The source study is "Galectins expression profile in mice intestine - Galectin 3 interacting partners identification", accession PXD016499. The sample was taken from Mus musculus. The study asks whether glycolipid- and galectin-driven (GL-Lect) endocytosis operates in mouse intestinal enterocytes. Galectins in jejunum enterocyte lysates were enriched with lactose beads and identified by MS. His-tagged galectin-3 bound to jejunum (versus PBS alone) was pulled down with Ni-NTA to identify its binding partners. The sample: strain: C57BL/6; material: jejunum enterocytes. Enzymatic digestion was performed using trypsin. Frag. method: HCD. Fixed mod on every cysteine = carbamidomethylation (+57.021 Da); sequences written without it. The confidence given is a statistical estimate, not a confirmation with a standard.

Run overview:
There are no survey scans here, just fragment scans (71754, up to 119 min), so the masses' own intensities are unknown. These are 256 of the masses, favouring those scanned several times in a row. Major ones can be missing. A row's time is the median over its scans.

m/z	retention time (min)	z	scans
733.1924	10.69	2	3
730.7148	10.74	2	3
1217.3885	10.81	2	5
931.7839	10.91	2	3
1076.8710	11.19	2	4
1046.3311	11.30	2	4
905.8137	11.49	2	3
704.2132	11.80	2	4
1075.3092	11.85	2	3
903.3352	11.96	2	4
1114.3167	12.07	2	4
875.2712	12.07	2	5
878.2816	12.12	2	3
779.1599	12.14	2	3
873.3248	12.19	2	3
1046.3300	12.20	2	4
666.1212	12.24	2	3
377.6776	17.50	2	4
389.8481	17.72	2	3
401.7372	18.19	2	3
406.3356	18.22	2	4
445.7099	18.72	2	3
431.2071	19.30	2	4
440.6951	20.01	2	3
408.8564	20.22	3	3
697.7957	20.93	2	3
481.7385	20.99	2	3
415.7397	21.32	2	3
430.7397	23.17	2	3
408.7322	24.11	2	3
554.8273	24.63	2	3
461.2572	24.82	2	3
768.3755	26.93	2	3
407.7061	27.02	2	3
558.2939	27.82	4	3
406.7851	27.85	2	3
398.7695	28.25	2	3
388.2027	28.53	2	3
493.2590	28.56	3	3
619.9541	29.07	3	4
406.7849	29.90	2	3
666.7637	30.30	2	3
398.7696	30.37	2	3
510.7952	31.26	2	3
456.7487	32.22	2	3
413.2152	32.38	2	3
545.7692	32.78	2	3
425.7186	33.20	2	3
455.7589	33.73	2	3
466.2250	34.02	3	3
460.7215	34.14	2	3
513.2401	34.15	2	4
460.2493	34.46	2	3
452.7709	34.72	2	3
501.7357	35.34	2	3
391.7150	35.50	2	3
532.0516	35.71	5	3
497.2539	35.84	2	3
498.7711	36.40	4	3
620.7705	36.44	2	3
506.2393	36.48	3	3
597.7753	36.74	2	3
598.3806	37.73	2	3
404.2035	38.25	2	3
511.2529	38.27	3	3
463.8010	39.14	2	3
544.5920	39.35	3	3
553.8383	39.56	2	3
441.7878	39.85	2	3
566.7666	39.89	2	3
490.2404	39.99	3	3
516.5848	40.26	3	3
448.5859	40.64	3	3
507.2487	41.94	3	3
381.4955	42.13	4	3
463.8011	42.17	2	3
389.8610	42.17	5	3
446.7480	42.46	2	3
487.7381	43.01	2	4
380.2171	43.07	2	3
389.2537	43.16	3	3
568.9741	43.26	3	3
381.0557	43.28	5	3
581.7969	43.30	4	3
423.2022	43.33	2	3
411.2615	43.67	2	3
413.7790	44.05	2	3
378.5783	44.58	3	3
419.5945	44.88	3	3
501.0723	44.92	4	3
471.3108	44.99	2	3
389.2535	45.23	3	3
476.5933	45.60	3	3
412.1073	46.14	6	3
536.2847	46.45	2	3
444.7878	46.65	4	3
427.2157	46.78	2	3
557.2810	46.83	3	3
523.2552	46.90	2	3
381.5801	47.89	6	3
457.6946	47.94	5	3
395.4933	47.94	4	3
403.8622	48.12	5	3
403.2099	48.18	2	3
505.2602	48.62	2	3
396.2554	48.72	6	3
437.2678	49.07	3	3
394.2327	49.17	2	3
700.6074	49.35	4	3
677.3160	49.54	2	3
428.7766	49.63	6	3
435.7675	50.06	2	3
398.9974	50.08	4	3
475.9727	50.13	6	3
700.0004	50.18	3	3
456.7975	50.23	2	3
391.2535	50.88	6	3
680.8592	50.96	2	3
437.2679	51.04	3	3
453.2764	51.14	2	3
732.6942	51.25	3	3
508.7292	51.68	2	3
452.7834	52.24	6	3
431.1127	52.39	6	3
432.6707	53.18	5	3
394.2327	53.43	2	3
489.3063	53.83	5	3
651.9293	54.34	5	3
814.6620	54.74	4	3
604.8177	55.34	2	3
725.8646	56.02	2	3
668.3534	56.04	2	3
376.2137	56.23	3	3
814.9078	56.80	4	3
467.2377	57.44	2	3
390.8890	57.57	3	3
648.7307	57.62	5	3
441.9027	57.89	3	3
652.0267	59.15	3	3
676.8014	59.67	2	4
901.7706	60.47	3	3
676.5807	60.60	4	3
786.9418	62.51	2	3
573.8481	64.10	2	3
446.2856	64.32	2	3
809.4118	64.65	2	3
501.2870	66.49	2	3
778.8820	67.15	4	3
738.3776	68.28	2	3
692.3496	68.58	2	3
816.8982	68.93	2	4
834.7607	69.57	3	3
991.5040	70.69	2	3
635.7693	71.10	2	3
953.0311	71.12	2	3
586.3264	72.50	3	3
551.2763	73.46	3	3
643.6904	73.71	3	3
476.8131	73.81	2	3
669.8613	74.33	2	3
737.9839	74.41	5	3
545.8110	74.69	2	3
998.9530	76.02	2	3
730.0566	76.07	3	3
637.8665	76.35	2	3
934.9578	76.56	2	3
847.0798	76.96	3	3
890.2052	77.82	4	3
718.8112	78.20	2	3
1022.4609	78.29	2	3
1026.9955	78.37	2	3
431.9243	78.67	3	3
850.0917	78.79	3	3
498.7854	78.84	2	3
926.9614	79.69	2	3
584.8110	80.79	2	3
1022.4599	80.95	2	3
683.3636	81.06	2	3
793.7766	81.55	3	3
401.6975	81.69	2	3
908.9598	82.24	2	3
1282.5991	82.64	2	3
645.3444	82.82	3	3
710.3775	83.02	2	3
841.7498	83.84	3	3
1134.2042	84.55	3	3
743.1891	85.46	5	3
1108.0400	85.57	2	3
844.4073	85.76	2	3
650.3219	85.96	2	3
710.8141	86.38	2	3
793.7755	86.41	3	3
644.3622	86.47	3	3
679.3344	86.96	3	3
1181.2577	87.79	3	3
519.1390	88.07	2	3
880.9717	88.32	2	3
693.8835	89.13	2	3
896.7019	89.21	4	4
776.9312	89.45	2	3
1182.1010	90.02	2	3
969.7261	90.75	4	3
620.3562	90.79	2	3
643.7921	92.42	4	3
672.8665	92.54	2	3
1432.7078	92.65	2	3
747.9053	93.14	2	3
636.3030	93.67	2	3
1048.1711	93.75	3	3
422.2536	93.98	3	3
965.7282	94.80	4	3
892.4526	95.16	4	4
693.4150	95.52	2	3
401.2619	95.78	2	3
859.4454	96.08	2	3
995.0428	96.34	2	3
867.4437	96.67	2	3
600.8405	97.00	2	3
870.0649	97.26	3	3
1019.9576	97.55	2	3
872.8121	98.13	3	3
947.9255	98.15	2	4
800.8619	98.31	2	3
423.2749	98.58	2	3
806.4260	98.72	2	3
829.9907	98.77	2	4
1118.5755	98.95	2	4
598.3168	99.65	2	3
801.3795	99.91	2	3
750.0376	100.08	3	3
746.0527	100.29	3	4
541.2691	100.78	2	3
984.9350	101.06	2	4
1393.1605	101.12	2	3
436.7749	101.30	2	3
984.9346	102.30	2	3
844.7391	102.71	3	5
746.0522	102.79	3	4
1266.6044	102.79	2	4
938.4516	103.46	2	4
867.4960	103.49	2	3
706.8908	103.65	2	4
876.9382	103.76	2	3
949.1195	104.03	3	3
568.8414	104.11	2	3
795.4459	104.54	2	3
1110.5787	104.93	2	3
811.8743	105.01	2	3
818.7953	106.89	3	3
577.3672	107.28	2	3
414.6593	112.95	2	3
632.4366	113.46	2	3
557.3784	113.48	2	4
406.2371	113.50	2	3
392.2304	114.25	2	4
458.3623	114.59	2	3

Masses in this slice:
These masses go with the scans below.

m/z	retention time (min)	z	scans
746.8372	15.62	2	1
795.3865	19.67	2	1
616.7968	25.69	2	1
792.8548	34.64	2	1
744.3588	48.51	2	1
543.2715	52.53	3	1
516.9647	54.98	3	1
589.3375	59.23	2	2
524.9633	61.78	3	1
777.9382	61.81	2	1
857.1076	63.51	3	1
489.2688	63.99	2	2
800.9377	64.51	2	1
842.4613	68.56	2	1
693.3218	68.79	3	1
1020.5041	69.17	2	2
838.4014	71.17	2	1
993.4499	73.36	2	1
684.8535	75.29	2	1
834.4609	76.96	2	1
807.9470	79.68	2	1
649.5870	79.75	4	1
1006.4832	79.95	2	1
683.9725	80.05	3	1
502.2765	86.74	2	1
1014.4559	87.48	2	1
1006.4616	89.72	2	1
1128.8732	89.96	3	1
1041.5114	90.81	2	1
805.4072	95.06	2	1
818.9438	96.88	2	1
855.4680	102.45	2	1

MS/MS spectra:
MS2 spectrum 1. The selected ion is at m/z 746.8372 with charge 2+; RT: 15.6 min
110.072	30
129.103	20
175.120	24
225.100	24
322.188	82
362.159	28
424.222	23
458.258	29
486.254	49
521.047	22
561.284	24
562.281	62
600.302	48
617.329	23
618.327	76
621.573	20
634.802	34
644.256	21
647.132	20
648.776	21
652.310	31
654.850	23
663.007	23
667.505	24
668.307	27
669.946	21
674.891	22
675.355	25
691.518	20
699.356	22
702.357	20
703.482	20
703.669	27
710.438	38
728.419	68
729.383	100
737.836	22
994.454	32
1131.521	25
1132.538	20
Ion assignments:
| m/z | ion |
|---|---|
| 675.355 | y6 |
| 994.454 | y9 |
| 1131.521 | y10 |
| 634.802 | y11++ |
| 225.100 | b2 |
| 362.159 | b3 |
| 129.103 | y1-H2O |
| 737.836 | prec-H2O++ |
| 110.072 | immonium H |
Rank 1: SHHHGFDADRDAK
Assignment confidence: 90%
Alternative assignments: none close

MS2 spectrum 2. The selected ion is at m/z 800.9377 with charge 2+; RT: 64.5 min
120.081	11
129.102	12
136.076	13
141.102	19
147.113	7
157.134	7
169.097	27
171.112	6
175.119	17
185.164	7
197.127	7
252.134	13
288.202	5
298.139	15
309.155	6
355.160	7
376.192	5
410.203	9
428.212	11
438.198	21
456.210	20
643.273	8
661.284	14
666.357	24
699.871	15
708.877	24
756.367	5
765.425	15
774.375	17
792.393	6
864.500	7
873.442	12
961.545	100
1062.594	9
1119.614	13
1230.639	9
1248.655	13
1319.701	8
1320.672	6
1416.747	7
Ion assignments:
| m/z | ion |
|---|---|
| 175.119 | y1 |
| 666.357 | y6 |
| 765.425 | y7 |
| 864.500 | y8 |
| 961.545 | y9 |
| 1062.594 | y10 |
| 1119.614 | y11 |
| 1248.655 | y12 |
| 1319.701 | y13 |
| 1416.747 | y14 |
| 708.877 | y14++ |
| 1230.639 | y12-H2O |
| 699.871 | y14-H2O++ |
| 157.134 | a2 |
| 141.102 | AP-CO internal |
| 169.097 | AP internal |
| 171.112 | GL internal |
| 197.127 | PV internal |
| 298.139 | PAT[Formyl] internal |
| 355.160 | PAT[Formyl]G internal |
| 456.210 | PAT[Formyl]GT internal |
| 136.076 | immonium Y |
Rank 1: LAPAT[Formyl]GTPVVGGLTYR
Assignment confidence: 90%
Alternative assignments: none close

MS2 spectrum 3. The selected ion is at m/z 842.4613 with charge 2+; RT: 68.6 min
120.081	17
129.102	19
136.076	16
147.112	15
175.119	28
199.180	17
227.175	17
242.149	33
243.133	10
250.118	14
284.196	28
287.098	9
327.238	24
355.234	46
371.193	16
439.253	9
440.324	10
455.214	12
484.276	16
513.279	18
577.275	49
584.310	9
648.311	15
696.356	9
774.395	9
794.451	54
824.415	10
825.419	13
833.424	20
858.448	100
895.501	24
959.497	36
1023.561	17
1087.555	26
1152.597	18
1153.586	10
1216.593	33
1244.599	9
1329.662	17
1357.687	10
Ion assignments:
| m/z | ion |
|---|---|
| 175.119 | y1 |
| 577.275 | y5 |
| 648.311 | y6 |
| 858.448 | y8 |
| 959.497 | y9 |
| 1087.555 | y10 |
| 1216.593 | y11 |
| 227.175 | b2 |
| 284.196 | b3 |
| 355.234 | b4 |
| 513.279 | y5-CH4SO |
| 584.310 | y6-CH4SO |
| 794.451 | y8-CH4SO |
| 895.501 | y9-CH4SO |
| 1023.561 | y10-CH4SO |
| 1152.597 | y11-CH4SO |
| 199.180 | a2 |
| 327.238 | a4 |
| 242.149 | LGA internal |
| 243.133 | LE internal |
| 371.193 | LEQ internal |
Rank 1: LLGALEQTPLAPM[Oxidation]ASR
Assignment confidence: 99%
Alternative assignments: none close

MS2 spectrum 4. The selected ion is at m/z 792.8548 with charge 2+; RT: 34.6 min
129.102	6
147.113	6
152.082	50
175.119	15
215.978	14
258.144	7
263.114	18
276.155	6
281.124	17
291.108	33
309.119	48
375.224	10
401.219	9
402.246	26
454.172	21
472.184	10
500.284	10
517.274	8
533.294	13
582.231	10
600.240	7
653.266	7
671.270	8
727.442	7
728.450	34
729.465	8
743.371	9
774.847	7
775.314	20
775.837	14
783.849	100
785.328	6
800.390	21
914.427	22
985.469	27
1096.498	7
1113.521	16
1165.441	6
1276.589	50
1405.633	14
Ion assignments:
| m/z | ion |
|---|---|
| 175.119 | y1 |
| 402.246 | y3 |
| 517.274 | y4 |
| 743.371 | y6 |
| 800.390 | y7 |
| 914.427 | y8 |
| 985.469 | y9 |
| 1113.521 | y10 |
| 1276.589 | y11 |
| 1405.633 | y12 |
| 309.119 | b2 |
| 472.184 | b3 |
| 600.240 | b4 |
| 785.328 | b6 |
| 1096.498 | y10-NH3 |
| 291.108 | b2-H2O |
| 454.172 | b3-H2O |
| 582.231 | b4-H2O |
| 653.266 | b5-H2O |
| 152.082 | a1 |
| 281.124 | a2 |
| 783.849 | prec-H2O++ |
Rank 1: [Acetyl]-HEYQANGPEDLNR
Assignment confidence: 90%
Alternative assignments: none close

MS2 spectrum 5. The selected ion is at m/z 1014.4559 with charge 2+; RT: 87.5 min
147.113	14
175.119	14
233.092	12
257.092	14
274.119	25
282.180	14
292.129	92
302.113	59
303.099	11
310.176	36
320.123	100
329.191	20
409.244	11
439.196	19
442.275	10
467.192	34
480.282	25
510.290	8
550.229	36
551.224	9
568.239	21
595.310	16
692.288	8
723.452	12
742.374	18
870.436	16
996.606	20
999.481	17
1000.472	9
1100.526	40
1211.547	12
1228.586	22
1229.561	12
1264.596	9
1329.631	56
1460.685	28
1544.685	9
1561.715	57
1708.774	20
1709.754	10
Ion assignments:
| m/z | ion |
|---|---|
| 147.113 | y1 |
| 310.176 | y2 |
| 409.244 | y3 |
| 480.282 | y4 |
| 595.310 | y5 |
| 742.374 | y6 |
| 870.436 | y7 |
| 999.481 | y8 |
| 1100.526 | y9 |
| 1228.586 | y10 |
| 1329.631 | y11 |
| 1460.685 | y12 |
| 1561.715 | y13 |
| 1708.774 | y14 |
| 320.123 | b2 |
| 467.192 | b3 |
| 568.239 | b4 |
| 1211.547 | y10-NH3 |
| 1544.685 | y13-NH3 |
| 302.113 | b2-H2O |
| 303.099 | b2-NH3 |
| 550.229 | b4-H2O |
| 292.129 | a2 |
| 439.196 | a3 |
Rank 1: [Acetyl]-NYFTMTQTEQFDAVYK
Assignment confidence: 75%
Alternative assignments: none close

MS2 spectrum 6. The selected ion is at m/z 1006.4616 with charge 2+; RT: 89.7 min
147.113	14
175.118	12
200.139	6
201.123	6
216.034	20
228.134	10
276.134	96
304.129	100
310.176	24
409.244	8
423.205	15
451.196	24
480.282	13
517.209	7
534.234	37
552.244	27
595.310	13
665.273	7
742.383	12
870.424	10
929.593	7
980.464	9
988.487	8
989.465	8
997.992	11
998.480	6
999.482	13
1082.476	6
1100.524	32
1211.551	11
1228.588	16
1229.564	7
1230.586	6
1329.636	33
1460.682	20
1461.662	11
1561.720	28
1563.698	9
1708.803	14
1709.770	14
Ion assignments:
| m/z | ion |
|---|---|
| 147.113 | y1 |
| 310.176 | y2 |
| 409.244 | y3 |
| 480.282 | y4 |
| 595.310 | y5 |
| 742.383 | y6 |
| 870.424 | y7 |
| 999.482 | y8 |
| 1100.524 | y9 |
| 1228.588 | y10 |
| 1329.636 | y11 |
| 1460.682 | y12 |
| 1561.720 | y13 |
| 1708.803 | y14 |
| 304.129 | b2 |
| 451.196 | b3 |
| 552.244 | b4 |
| 1211.551 | y10-NH3 |
| 534.234 | b4-H2O |
| 665.273 | b5-H2O |
| 276.134 | a2 |
| 423.205 | a3 |
Rank 1: [Delta:H(2)C(2)]-NYFTMTQTEQFDAVYK
Assignment confidence: 90%
Alternative assignments: none close

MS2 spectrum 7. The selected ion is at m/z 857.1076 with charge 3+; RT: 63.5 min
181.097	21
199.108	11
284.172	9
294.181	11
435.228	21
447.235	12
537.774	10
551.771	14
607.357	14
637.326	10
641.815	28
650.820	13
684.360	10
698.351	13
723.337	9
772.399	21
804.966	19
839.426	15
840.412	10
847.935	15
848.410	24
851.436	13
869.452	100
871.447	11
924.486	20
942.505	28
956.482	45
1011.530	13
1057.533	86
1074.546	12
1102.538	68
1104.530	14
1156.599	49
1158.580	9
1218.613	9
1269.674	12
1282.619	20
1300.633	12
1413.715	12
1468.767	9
Ion assignments:
| m/z | ion |
|---|---|
| 284.172 | y2 |
| 447.235 | y3 |
| 772.399 | y6 |
| 869.452 | y7 |
| 435.228 | y7++ |
| 956.482 | y8 |
| 1057.533 | y9 |
| 1156.599 | y10 |
| 1269.674 | y11 |
| 607.357 | b6 |
| 942.505 | b9 |
| 1102.538 | b10 |
| 551.771 | b10++ |
| 1300.633 | b12 |
| 650.820 | b12++ |
| 1413.715 | b13 |
| 924.486 | b9-H2O |
| 1282.619 | b12-H2O |
| 641.815 | b12-H2O++ |
| 698.351 | b13-H2O++ |
| 1074.546 | a10 |
| 851.436 | prec-NH3+++ |
| 181.097 | PT-H2O internal |
| 199.108 | PT internal |
Rank 1: LLSHGVTSFCPTLVTSPPEVYHK
Assignment confidence: 99%
Alternative assignments: none close

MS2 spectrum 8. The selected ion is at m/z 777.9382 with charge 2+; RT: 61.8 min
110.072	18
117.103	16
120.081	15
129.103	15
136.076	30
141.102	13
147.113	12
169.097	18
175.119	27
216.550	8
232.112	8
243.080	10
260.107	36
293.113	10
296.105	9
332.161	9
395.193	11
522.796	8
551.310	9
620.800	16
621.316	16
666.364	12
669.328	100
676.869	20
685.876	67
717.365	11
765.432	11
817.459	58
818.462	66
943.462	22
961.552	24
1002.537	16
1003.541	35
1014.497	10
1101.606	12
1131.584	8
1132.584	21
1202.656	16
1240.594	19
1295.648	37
Against scan 2, this peptide measures about 46.00 Da lighter. Recurring here: scan 2's y1, y6, y7 and y9. Shifted by that mass, divided by the ion's charge: scan 2's y12 to 1202.656, y14++ to 685.876.
Ion assignments:
| m/z | ion |
|---|---|
| 175.119 | y1 |
| 666.364 | y6 |
| 765.432 | y7 |
| 961.552 | y9 |
| 522.796 | y10++ |
| 1101.606 | y11 |
| 551.310 | y11++ |
| 1202.656 | y12 |
| 685.876 | y14++ |
| 676.869 | y14-H2O++ |
| 136.076 | immonium Y |
Rank 1: LAPATGT[Dehydrated]PVVGGLTYR
Assignment confidence: 90%
Alternative assignments: none close

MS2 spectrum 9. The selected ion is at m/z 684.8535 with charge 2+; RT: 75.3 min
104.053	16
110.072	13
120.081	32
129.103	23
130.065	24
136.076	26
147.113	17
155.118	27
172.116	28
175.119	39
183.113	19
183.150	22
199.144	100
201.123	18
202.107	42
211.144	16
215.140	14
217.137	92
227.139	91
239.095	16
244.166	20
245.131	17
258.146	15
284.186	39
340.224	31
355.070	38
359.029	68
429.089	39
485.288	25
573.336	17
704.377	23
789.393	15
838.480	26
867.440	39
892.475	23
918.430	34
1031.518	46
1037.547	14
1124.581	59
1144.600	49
Ion assignments:
| m/z | ion |
|---|---|
| 175.119 | y1 |
| 573.336 | y5 |
| 704.377 | y6 |
| 867.440 | y7 |
| 1037.547 | y9 |
| 1124.581 | y10 |
| 245.131 | b2 |
| 217.137 | a2 |
| 258.146 | ISG internal |
| 104.053 | immonium M |
| 136.076 | immonium Y |
Rank 1: MISGLYMGELVR
Assignment confidence: 99%
Alternative assignments: none close

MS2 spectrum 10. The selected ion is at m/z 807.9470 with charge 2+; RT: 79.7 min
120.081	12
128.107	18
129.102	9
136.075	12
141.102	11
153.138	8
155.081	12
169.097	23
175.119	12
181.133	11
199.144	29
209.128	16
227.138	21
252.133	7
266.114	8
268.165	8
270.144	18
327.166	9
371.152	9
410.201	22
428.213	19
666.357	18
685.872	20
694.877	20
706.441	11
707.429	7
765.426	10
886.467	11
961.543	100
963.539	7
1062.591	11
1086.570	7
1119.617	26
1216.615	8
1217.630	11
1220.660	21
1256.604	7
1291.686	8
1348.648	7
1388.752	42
Relative to scan 2, this peptide measures about 14.02 Da heavier. Recurring here: that scan's y1, y6, y7, y9, y10 and y11.
Ion assignments:
| m/z | ion |
|---|---|
| 175.119 | y1 |
| 666.357 | y6 |
| 765.426 | y7 |
| 961.543 | y9 |
| 1062.591 | y10 |
| 1119.617 | y11 |
| 1220.660 | y12 |
| 1291.686 | y13 |
| 1388.752 | y14 |
| 694.877 | y14++ |
| 227.138 | b2 |
| 685.872 | y14-H2O++ |
| 209.128 | b2-H2O |
| 128.107 | a1 |
| 199.144 | a2 |
| 141.102 | AP-CO internal |
| 169.097 | AP internal |
| 252.133 | PAT-H2O internal |
| 270.144 | PAT internal |
| 327.166 | PATG internal |
| 428.213 | PATGT internal |
| 136.075 | immonium Y |
Rank 1: [Acetyl]-LAPATGTPVVGGLTYR
Assignment confidence: 85%
Alternative assignments: none close

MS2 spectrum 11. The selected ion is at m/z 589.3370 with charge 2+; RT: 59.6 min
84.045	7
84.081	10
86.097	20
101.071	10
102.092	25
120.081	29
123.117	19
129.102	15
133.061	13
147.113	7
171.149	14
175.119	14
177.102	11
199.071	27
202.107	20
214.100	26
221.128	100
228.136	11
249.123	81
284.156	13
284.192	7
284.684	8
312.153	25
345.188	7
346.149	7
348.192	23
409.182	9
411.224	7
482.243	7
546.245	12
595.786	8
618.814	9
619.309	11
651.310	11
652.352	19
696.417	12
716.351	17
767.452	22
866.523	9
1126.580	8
Ion assignments:
| m/z | ion |
|---|---|
| 175.119 | y1 |
| 696.417 | y6 |
| 767.452 | y7 |
| 866.523 | y8 |
| 199.071 | b2 |
| 312.153 | b3 |
| 411.224 | b4 |
| 86.097 | immonium L/I |
Rank 1: [Delta:H(2)C(2)]-DGLVATAVLHR
Assignment confidence: 80%
Alternative assignments: none close

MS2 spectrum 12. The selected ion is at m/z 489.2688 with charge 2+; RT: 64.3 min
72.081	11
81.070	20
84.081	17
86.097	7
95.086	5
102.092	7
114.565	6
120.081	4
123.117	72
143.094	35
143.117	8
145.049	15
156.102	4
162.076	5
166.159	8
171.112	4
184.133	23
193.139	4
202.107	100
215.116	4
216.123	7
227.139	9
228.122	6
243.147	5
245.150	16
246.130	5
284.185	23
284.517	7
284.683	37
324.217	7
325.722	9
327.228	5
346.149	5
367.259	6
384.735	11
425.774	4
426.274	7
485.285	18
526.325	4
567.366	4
Ion assignments:
| m/z | ion |
|---|---|
| 171.112 | b2 |
| 246.130 | y4-NH3++ |
| 143.117 | a2 |
| 72.081 | immonium V |
| 84.081 | immonium K-NH3 |
| 86.097 | immonium L/I |
| 120.081 | immonium F |
Rank 1: VADLADFVK
Assignment confidence: 60%
Alternative assignments: none close

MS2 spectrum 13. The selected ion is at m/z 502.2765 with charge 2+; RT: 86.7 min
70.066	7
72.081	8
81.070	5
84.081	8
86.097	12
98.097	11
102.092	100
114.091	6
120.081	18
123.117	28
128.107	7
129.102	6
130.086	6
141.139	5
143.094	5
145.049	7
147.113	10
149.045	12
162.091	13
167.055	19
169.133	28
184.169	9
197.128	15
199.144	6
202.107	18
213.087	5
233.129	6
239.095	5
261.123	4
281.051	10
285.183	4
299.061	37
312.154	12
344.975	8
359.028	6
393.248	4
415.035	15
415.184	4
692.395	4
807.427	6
Ion assignments:
| m/z | ion |
|---|---|
| 147.113 | y1 |
| 393.248 | y3 |
| 692.395 | y6 |
| 807.427 | y7 |
| 197.128 | b2 |
| 312.154 | b3 |
| 129.102 | y1-H2O |
| 130.086 | y1-NH3 |
| 98.097 | a1 |
| 169.133 | a2 |
| 415.184 | DLAD internal |
| 72.081 | immonium V |
| 84.081 | immonium K-NH3 |
| 86.097 | immonium L/I |
| 120.081 | immonium F |
Rank 1: [Delta:H(2)C(2)]-VADLADFVK
Assignment confidence: 50%
Alternative assignments: none close

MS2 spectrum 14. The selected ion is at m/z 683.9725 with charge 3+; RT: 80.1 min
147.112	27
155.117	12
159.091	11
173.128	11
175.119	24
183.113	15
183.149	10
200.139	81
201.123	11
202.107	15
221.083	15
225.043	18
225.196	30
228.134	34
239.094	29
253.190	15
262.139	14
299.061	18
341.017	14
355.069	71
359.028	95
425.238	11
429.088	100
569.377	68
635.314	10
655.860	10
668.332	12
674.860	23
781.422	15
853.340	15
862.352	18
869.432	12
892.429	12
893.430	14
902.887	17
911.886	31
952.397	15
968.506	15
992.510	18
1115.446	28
Ion assignments: none
Rank 1: none found

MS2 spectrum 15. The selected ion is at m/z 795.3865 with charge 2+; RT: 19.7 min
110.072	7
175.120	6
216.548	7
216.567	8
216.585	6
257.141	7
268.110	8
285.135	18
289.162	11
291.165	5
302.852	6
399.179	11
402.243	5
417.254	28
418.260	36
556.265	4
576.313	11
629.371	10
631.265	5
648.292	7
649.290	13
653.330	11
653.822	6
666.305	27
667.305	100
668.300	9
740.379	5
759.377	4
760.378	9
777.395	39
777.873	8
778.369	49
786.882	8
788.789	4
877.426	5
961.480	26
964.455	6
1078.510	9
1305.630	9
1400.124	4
Ion assignments:
| m/z | ion |
|---|---|
| 175.120 | y1 |
| 402.243 | y3 |
| 740.379 | y6 |
| 877.426 | y7 |
| 964.455 | y8 |
| 1078.510 | y9 |
| 1305.630 | y11 |
| 653.330 | y11++ |
| 285.135 | b2 |
| 399.179 | b3 |
| 257.141 | a2 |
| 786.882 | prec-NH3++ |
| 110.072 | immonium H |
Rank 1: FHNLNSHSHNNLR
Assignment confidence: 99%
Alternative assignments: none close

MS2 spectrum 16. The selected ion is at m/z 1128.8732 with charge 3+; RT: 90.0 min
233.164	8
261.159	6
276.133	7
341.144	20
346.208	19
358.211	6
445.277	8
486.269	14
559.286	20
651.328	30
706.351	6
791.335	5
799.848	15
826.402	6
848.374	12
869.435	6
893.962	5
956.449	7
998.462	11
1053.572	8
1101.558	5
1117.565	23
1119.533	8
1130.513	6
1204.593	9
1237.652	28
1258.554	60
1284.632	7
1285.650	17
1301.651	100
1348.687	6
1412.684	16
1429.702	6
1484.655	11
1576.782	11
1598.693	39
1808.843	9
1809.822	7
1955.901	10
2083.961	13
Ion assignments:
| m/z | ion |
|---|---|
| 346.208 | y3 |
| 445.277 | y4 |
| 1117.565 | y10 |
| 559.286 | y10++ |
| 1204.593 | y11 |
| 1301.651 | y12 |
| 651.328 | y12++ |
| 1429.702 | y13 |
| 1576.782 | y14 |
| 893.962 | y16++ |
| 261.159 | b2 |
| 869.435 | b7 |
| 998.462 | b8 |
| 1258.554 | b10 |
| 1484.655 | b12 |
| 1598.693 | b13 |
| 799.848 | b13++ |
| 848.374 | b14++ |
| 1808.843 | b15 |
| 1955.901 | b16 |
| 2083.961 | b17 |
| 1053.572 | y10-CH4SO |
| 1237.652 | y12-CH4SO |
| 1284.632 | y12-NH3 |
| 1412.684 | y13-NH3 |
| 706.351 | y13-H2O++ |
| 1119.533 | y20-H2O++ |
| 791.335 | b13-NH3++ |
| 233.164 | a2 |
| 276.133 | FQ internal |
| 341.144 | PEN internal |
| 358.211 | PLF internal |
| 486.269 | PLFQ internal |
Rank 1: FILDGWHEMEPENPLFQPSPSM[Oxidation]NNLVAQK
Assignment confidence: 99%
Alternative assignments: none close

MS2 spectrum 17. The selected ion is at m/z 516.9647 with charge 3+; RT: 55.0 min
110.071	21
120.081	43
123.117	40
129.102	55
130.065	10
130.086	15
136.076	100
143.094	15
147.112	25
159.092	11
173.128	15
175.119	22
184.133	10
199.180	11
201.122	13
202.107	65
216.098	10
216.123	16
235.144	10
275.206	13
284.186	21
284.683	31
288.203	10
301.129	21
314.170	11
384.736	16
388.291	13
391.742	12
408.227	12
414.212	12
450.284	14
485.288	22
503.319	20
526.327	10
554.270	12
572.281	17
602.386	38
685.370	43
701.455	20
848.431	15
Ion assignments:
| m/z | ion |
|---|---|
| 147.112 | y1 |
| 275.206 | y2 |
| 388.291 | y3 |
| 503.319 | y4 |
| 602.386 | y5 |
| 701.455 | y6 |
| 301.129 | b2 |
| 414.212 | b3 |
| 572.281 | b5 |
| 685.370 | b6 |
| 848.431 | b7 |
| 129.102 | y1-H2O |
| 130.086 | y1-NH3 |
| 554.270 | b5-H2O |
| 173.128 | IS-CO internal |
| 201.122 | IS internal |
| 314.170 | VVD internal |
| 110.071 | immonium H |
| 136.076 | immonium Y |
Rank 1: YHISALYVVDLKK
Assignment confidence: 99%
Alternative assignments: none close

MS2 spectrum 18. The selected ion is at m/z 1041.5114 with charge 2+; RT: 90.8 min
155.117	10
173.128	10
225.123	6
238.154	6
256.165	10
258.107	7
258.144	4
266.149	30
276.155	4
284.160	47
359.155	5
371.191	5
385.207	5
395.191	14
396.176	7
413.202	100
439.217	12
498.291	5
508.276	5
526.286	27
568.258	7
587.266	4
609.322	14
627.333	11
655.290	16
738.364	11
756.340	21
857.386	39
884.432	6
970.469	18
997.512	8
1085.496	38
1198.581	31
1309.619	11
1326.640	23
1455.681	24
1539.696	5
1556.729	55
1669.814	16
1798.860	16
Ion assignments:
| m/z | ion |
|---|---|
| 276.155 | y2 |
| 439.217 | y3 |
| 568.258 | y4 |
| 655.290 | y5 |
| 756.340 | y6 |
| 857.386 | y7 |
| 970.469 | y8 |
| 1085.496 | y9 |
| 1198.581 | y10 |
| 1326.640 | y11 |
| 1455.681 | y12 |
| 1556.729 | y13 |
| 1669.814 | y14 |
| 1798.860 | y15 |
| 284.160 | b2 |
| 413.202 | b3 |
| 526.286 | b4 |
| 627.333 | b5 |
| 884.432 | b7 |
| 997.512 | b8 |
| 258.144 | y2-H2O |
| 1309.619 | y11-NH3 |
| 1539.696 | y13-NH3 |
| 266.149 | b2-H2O |
| 395.191 | b3-H2O |
| 396.176 | b3-NH3 |
| 508.276 | b4-H2O |
| 609.322 | b5-H2O |
| 738.364 | b6-H2O |
| 256.165 | a2 |
| 385.207 | a3 |
| 498.291 | a4 |
| 258.107 | QE internal |
| 359.155 | TEQ internal |
| 371.191 | QEI internal |
Rank 1: [Acetyl]-IQEITEQLDITTSEYEK
Assignment confidence: 55%
Alternative assignments: none close

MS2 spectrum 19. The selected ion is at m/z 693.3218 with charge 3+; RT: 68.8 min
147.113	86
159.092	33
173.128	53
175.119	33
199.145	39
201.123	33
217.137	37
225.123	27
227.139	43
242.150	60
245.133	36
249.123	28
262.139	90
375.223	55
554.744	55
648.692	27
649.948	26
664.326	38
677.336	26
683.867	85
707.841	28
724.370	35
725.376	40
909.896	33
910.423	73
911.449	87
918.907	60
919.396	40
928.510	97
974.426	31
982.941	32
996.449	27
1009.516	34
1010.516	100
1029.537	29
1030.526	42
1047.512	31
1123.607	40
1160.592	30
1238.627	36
Ion assignments:
| m/z | ion |
|---|---|
| 147.113 | y1 |
| 918.907 | y15++ |
| 982.941 | y16++ |
| 242.150 | b2 |
| 909.896 | y15-H2O++ |
| 974.426 | y16-NH3++ |
| 225.123 | b2-NH3 |
Rank 1: IQEITEQLDITTSEYEK plus a calcium ion in place of two protons (+37.947 Da), site not determined
Assignment confidence: 30%
Alternative assignments: none close

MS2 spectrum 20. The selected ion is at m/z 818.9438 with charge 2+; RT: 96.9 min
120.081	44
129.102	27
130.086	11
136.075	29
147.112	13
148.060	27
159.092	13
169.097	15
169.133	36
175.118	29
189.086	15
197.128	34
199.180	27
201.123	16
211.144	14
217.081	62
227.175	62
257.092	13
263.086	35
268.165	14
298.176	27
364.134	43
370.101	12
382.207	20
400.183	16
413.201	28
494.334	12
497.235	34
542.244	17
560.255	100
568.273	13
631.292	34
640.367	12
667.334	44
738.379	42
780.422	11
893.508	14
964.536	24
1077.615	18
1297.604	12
Ion assignments:
| m/z | ion |
|---|---|
| 148.060 | y1 |
| 263.086 | y2 |
| 364.134 | y3 |
| 560.255 | y5 |
| 631.292 | y6 |
| 227.175 | b2 |
| 494.334 | b5 |
| 542.244 | y5-H2O |
| 199.180 | a2 |
| 268.165 | IPG internal |
| 298.176 | PVT internal |
| 382.207 | PGIN internal |
| 400.183 | GIND internal |
| 413.201 | PVTD internal |
| 497.235 | PGIND internal |
| 568.273 | PGINDA internal |
Rank 1: ILIPGINDAVAPVTDE
Assignment confidence: 99%
Alternative assignments: none close

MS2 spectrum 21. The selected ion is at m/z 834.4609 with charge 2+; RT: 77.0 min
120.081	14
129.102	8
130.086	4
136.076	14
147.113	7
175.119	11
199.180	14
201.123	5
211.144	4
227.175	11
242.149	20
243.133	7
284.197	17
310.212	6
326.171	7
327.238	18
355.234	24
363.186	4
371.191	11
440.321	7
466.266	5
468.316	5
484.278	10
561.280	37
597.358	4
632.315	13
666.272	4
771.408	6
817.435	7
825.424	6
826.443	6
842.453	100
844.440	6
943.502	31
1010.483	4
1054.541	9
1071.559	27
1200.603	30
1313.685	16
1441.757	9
Compared with scan 3, this peptide measures about 16.00 Da lighter. The peaks in common include scan 3's b2, b3, b4 and y1. Moved by the same mass: that scan's y5 to 561.280, y6 to 632.315, y8 to 842.453, y9 to 943.502, y10 to 1071.559.
Ion assignments:
| m/z | ion |
|---|---|
| 175.119 | y1 |
| 561.280 | y5 |
| 632.315 | y6 |
| 842.453 | y8 |
| 943.502 | y9 |
| 1071.559 | y10 |
| 1200.603 | y11 |
| 1313.685 | y12 |
| 1441.757 | y14 |
| 227.175 | b2 |
| 284.197 | b3 |
| 355.234 | b4 |
| 468.316 | b5 |
| 597.358 | b6 |
| 825.424 | y8-NH3 |
| 1054.541 | y10-NH3 |
| 199.180 | a2 |
| 327.238 | a4 |
| 440.321 | a5 |
| 211.144 | PL internal |
| 242.149 | LGA internal |
| 243.133 | LE internal |
| 371.191 | LEQ internal |
Rank 1: LLGALEQTPLAPMASR
Assignment confidence: 99%
Alternative assignments: none close

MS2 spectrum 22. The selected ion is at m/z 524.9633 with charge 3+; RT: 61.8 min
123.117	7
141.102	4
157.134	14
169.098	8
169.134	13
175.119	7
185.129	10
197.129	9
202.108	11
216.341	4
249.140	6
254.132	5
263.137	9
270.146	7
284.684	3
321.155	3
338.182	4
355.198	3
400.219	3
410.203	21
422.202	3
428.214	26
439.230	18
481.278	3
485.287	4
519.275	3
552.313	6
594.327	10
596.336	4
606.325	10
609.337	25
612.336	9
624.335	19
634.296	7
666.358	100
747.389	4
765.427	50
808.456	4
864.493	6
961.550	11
Relative to scan 8, this peptide measures about 18.01 Da heavier. Shared peaks include scan 8's y1, y6, y7 and y9.
Ion assignments:
| m/z | ion |
|---|---|
| 175.119 | y1 |
| 338.182 | y2 |
| 439.230 | y3 |
| 552.313 | y4 |
| 609.337 | y5 |
| 666.358 | y6 |
| 765.427 | y7 |
| 864.493 | y8 |
| 961.550 | y9 |
| 481.278 | y9++ |
| 185.129 | b2 |
| 612.336 | b7 |
| 808.456 | b9 |
| 321.155 | y2-NH3 |
| 422.202 | y3-NH3 |
| 594.327 | b7-H2O |
| 157.134 | a2 |
| 141.102 | AP-CO internal |
| 169.098 | AP internal |
| 169.134 | PV-CO internal |
| 197.129 | PV internal |
| 270.146 | PAT internal |
| 355.198 | GTPV internal |
| 428.214 | PATGT internal |
Rank 1: LAPATGTPVVGGLTYR
Assignment confidence: 99%
Alternative assignments: none close

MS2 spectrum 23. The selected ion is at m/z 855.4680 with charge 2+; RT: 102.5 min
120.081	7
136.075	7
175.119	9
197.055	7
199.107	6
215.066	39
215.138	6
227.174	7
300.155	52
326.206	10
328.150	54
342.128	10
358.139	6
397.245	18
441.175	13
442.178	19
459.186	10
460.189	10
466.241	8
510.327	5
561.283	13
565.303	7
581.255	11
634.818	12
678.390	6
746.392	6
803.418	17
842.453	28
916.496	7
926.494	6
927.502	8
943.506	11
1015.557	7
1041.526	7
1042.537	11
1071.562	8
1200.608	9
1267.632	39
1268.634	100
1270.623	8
Compared with scan 21, the neutral mass is about 42.01 Da heavier. The peaks in common include that scan's y1, y5, y8, y9, y10 and y11. Moved by the same mass: scan 21's b3 to 326.206, b4 to 397.245, b5 to 510.327.
Ion assignments:
| m/z | ion |
|---|---|
| 175.119 | y1 |
| 561.283 | y5 |
| 842.453 | y8 |
| 943.506 | y9 |
| 1071.562 | y10 |
| 1200.608 | y11 |
| 326.206 | b3 |
| 397.245 | b4 |
| 510.327 | b5 |
| 926.494 | y9-NH3 |
Rank 1: [Acetyl]-LLGALEQTPLAPMASR
Assignment confidence: 75%
Alternative assignments: none close

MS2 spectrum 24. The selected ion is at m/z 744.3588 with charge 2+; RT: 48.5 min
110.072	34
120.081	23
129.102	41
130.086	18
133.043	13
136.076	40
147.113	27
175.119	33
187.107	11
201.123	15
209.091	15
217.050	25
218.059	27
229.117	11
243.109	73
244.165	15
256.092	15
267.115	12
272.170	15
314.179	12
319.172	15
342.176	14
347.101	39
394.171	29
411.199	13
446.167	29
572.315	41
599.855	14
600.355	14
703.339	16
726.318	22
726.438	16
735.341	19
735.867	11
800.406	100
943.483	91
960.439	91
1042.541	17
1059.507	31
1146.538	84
Ion assignments:
| m/z | ion |
|---|---|
| 175.119 | y1 |
| 319.172 | y3 |
| 572.315 | y6 |
| 800.406 | y8 |
| 960.439 | y9 |
| 1059.507 | y10 |
| 1146.538 | y11 |
| 243.109 | b3 |
| 342.176 | b4 |
| 411.199 | b5-H2O |
| 314.179 | a4 |
| 187.107 | VS internal |
| 133.043 | immonium C(cam) |
Rank 1: GGQVSVCPMPGVGSR
Assignment confidence: 99%
Alternative assignments: none close

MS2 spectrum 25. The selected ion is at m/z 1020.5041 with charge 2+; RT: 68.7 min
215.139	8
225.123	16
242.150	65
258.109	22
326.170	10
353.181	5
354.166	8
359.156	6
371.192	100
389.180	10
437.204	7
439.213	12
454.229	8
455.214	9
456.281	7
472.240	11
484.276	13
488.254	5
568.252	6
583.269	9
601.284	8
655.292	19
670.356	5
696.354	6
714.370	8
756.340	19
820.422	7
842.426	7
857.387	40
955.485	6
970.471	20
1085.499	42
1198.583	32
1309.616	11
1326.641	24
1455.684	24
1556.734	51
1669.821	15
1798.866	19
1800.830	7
Ion assignments:
| m/z | ion |
|---|---|
| 655.292 | y5 |
| 756.340 | y6 |
| 857.387 | y7 |
| 970.471 | y8 |
| 1085.499 | y9 |
| 1198.583 | y10 |
| 1326.641 | y11 |
| 1455.684 | y12 |
| 1556.734 | y13 |
| 1669.821 | y14 |
| 1798.866 | y15 |
| 242.150 | b2 |
| 371.192 | b3 |
| 484.276 | b4 |
| 714.370 | b6 |
| 842.426 | b7 |
| 1309.616 | y11-NH3 |
| 225.123 | b2-NH3 |
| 353.181 | b3-H2O |
| 354.166 | b3-NH3 |
| 696.354 | b6-H2O |
| 456.281 | a4 |
| 215.139 | IT internal |
| 258.109 | QE internal |
| 359.156 | TEQ internal |
| 472.240 | QEIT internal |
Rank 1: IQEITEQLDITTSEYEK
Assignment confidence: 99%
Alternative assignments: none close

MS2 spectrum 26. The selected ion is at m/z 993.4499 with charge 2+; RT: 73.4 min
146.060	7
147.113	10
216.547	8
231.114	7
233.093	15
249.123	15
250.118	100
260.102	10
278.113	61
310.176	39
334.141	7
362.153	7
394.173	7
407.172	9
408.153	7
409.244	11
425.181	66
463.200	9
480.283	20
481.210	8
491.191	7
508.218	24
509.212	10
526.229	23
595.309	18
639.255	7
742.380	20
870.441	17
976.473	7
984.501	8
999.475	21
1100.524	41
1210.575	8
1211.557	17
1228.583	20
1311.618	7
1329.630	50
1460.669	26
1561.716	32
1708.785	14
Compared with scan 6, the neutral mass is about 26.02 Da lighter. Shared peaks include scan 6's y7, y8, y9, y10, y11, y12, y13 and y14. Shifted by that mass: that scan's b2 to 278.113, b3 to 425.181, b4 to 526.229.
Ion assignments:
| m/z | ion |
|---|---|
| 147.113 | y1 |
| 310.176 | y2 |
| 409.244 | y3 |
| 480.283 | y4 |
| 595.309 | y5 |
| 742.380 | y6 |
| 870.441 | y7 |
| 999.475 | y8 |
| 1100.524 | y9 |
| 1228.583 | y10 |
| 1329.630 | y11 |
| 1460.669 | y12 |
| 1561.716 | y13 |
| 1708.785 | y14 |
| 278.113 | b2 |
| 425.181 | b3 |
| 526.229 | b4 |
| 1210.575 | y10-H2O |
| 1211.557 | y10-NH3 |
| 1311.618 | y11-H2O |
| 260.102 | b2-H2O |
| 407.172 | b3-H2O |
| 408.153 | b3-NH3 |
| 508.218 | b4-H2O |
| 639.255 | b5-H2O |
| 250.118 | a2 |
| 231.114 | FT-H2O internal |
| 233.093 | TM internal |
| 249.123 | FT internal |
| 334.141 | TMT internal |
| 481.210 | FTMT internal |
Rank 1: NYFTMTQTEQFDAVYK
Assignment confidence: 99%
Alternative assignments: none close

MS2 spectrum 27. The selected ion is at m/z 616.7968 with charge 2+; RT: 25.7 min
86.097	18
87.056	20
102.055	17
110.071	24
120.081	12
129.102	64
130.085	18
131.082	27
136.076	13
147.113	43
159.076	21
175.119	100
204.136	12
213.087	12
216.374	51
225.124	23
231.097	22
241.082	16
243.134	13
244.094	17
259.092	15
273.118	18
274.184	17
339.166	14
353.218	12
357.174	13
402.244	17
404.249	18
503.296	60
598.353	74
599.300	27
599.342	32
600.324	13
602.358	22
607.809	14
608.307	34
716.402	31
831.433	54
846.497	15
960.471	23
Ion assignments:
| m/z | ion |
|---|---|
| 175.119 | y1 |
| 274.184 | y2 |
| 402.244 | y3 |
| 503.296 | y4 |
| 602.358 | y5 |
| 716.402 | y6 |
| 831.433 | y7 |
| 960.471 | y8 |
| 159.076 | b2 |
| 273.118 | b3 |
| 131.082 | a2 |
| 87.056 | immonium N |
| 102.055 | immonium E |
Rank 1: SANEDNVTQVR
Assignment confidence: 99%
Alternative assignments: none close

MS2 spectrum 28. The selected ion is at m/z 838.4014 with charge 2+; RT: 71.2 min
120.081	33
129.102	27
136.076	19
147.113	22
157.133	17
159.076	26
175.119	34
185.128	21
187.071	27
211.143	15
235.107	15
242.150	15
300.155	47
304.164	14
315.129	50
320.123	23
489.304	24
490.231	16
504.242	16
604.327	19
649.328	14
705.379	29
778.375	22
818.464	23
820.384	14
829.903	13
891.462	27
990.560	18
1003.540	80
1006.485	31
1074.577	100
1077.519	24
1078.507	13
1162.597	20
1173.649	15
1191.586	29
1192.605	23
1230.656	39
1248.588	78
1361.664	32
Ion assignments:
| m/z | ion |
|---|---|
| 175.119 | y1 |
| 304.164 | y2 |
| 649.328 | y5 |
| 778.375 | y6 |
| 891.462 | y7 |
| 1006.485 | y8 |
| 1077.519 | y9 |
| 1191.586 | y10 |
| 1248.588 | y11 |
| 1361.664 | y12 |
| 187.071 | b2 |
| 315.129 | b3 |
| 159.076 | a2 |
| 829.903 | prec-NH3++ |
| 300.155 | ADI internal |
Rank 1: DAQLGNADIEMTLER
Assignment confidence: 99%
Alternative assignments: none close

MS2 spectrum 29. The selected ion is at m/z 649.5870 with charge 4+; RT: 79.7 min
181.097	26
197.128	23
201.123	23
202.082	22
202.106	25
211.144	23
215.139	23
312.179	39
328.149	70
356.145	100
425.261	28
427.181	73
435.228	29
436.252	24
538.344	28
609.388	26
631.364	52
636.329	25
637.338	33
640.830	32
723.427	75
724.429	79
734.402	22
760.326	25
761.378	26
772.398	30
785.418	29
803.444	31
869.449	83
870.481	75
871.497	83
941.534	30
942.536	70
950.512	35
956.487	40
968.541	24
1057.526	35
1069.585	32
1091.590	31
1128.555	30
Ion assignments: none
Rank 1: not identified

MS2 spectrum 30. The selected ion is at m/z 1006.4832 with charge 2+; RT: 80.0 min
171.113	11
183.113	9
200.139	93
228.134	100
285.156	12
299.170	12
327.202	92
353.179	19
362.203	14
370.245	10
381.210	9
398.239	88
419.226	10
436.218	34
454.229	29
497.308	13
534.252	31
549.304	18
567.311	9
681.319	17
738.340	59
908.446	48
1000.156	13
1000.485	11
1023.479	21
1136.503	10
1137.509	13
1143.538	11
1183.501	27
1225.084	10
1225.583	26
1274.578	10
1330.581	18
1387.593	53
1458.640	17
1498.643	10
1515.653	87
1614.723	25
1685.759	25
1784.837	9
Ion assignments:
| m/z | ion |
|---|---|
| 362.203 | y3 |
| 534.252 | y5 |
| 681.319 | y6 |
| 738.340 | y7 |
| 908.446 | y9 |
| 1023.479 | y10 |
| 1183.501 | y11 |
| 1330.581 | y12 |
| 1387.593 | y13 |
| 1458.640 | y14 |
| 1515.653 | y15 |
| 1614.723 | y16 |
| 1685.759 | y17 |
| 1784.837 | y18 |
| 228.134 | b2 |
| 327.202 | b3 |
| 398.239 | b4 |
| 497.308 | b5 |
| 381.210 | b4-NH3 |
| 200.139 | a2 |
| 370.245 | a4 |
| 171.113 | VA internal |
| 285.156 | VGAG internal |
| 299.170 | AVGA internal |
Rank 1: NIVAVGAGFCDGLGFGDNTK
Assignment confidence: 99%
Alternative assignments: none close

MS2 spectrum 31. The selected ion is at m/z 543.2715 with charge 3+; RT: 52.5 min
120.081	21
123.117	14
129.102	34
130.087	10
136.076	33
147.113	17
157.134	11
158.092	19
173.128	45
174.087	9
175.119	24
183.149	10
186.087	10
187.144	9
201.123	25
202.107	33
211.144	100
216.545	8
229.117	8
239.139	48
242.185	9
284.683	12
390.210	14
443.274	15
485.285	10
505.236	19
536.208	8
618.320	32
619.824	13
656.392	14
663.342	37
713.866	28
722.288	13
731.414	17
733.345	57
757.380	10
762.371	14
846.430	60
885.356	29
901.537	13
Ion assignments:
| m/z | ion |
|---|---|
| 175.119 | y1 |
| 619.824 | y9++ |
| 663.342 | y10++ |
| 713.866 | y11++ |
| 757.380 | y12++ |
| 158.092 | y1-NH3 |
| 174.087 | a2 |
| 120.081 | immonium F |
| 136.076 | immonium Y |
Rank 1: NSTSFRPYCLLNR
Assignment confidence: 90%
Alternative assignments: none close

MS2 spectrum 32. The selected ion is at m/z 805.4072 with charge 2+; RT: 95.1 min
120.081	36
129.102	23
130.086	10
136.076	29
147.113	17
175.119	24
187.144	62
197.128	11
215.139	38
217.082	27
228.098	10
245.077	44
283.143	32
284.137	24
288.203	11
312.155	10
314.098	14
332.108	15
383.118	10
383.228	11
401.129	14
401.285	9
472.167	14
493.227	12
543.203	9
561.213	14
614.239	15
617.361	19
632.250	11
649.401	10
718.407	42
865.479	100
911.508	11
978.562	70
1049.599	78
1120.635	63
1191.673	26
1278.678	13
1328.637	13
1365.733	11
Ion assignments:
| m/z | ion |
|---|---|
| 175.119 | y1 |
| 1120.635 | y9 |
| 1191.673 | y10 |
| 1365.733 | y12 |
| 245.077 | b2 |
| 332.108 | b3 |
| 314.098 | b3-H2O |
| 401.129 | b4-H2O |
| 472.167 | b5-H2O |
| 217.082 | a2 |
| 136.076 | immonium Y |
Rank 1: EDSSALLYEKEIGR
Assignment confidence: 40%
Alternative assignments: EDSASLLYEKEIGR (confidence 35%)

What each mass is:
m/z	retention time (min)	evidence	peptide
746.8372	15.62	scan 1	SHHHGFDADRDAK
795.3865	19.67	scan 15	FHNLNSHSHNNLR
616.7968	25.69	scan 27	SANEDNVTQVR
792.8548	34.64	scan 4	[Acetyl]-HEYQANGPEDLNR
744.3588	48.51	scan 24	GGQVSVCPMPGVGSR
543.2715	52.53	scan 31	NSTSFRPYCLLNR
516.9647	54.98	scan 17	YHISALYVVDLKK
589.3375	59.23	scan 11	[Delta:H(2)C(2)]-DGLVATAVLHR (uncertain)
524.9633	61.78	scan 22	LAPATGTPVVGGLTYR
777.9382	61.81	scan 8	LAPATGT[Dehydrated]PVVGGLTYR
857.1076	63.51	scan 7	LLSHGVTSFCPTLVTSPPEVYHK
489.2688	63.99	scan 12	VADLADFVK (uncertain)
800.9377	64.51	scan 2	LAPAT[Formyl]GTPVVGGLTYR
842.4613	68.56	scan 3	LLGALEQTPLAPM[Oxidation]ASR
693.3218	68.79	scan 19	IQEITEQLDITTSEYEK with a calcium ion in place of two protons (+37.947 Da); the site is not settled (only a guess)
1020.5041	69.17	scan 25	IQEITEQLDITTSEYEK
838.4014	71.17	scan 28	DAQLGNADIEMTLER
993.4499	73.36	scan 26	NYFTMTQTEQFDAVYK
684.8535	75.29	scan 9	MISGLYMGELVR
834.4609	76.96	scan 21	LLGALEQTPLAPMASR
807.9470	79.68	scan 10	[Acetyl]-LAPATGTPVVGGLTYR
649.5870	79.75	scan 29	not assigned
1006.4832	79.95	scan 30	NIVAVGAGFCDGLGFGDNTK
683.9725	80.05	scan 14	not assigned
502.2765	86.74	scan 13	[Delta:H(2)C(2)]-VADLADFVK (uncertain)
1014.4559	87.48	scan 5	[Acetyl]-NYFTMTQTEQFDAVYK (uncertain)
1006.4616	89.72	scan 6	[Delta:H(2)C(2)]-NYFTMTQTEQFDAVYK
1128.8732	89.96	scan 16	FILDGWHEMEPENPLFQPSPSM[Oxidation]NNLVAQK
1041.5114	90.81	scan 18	[Acetyl]-IQEITEQLDITTSEYEK (uncertain)
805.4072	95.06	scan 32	EDSSALLYEKEIGR (only a guess)
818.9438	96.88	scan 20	ILIPGINDAVAPVTDE
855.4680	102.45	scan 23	[Acetyl]-LLGALEQTPLAPMASR (uncertain)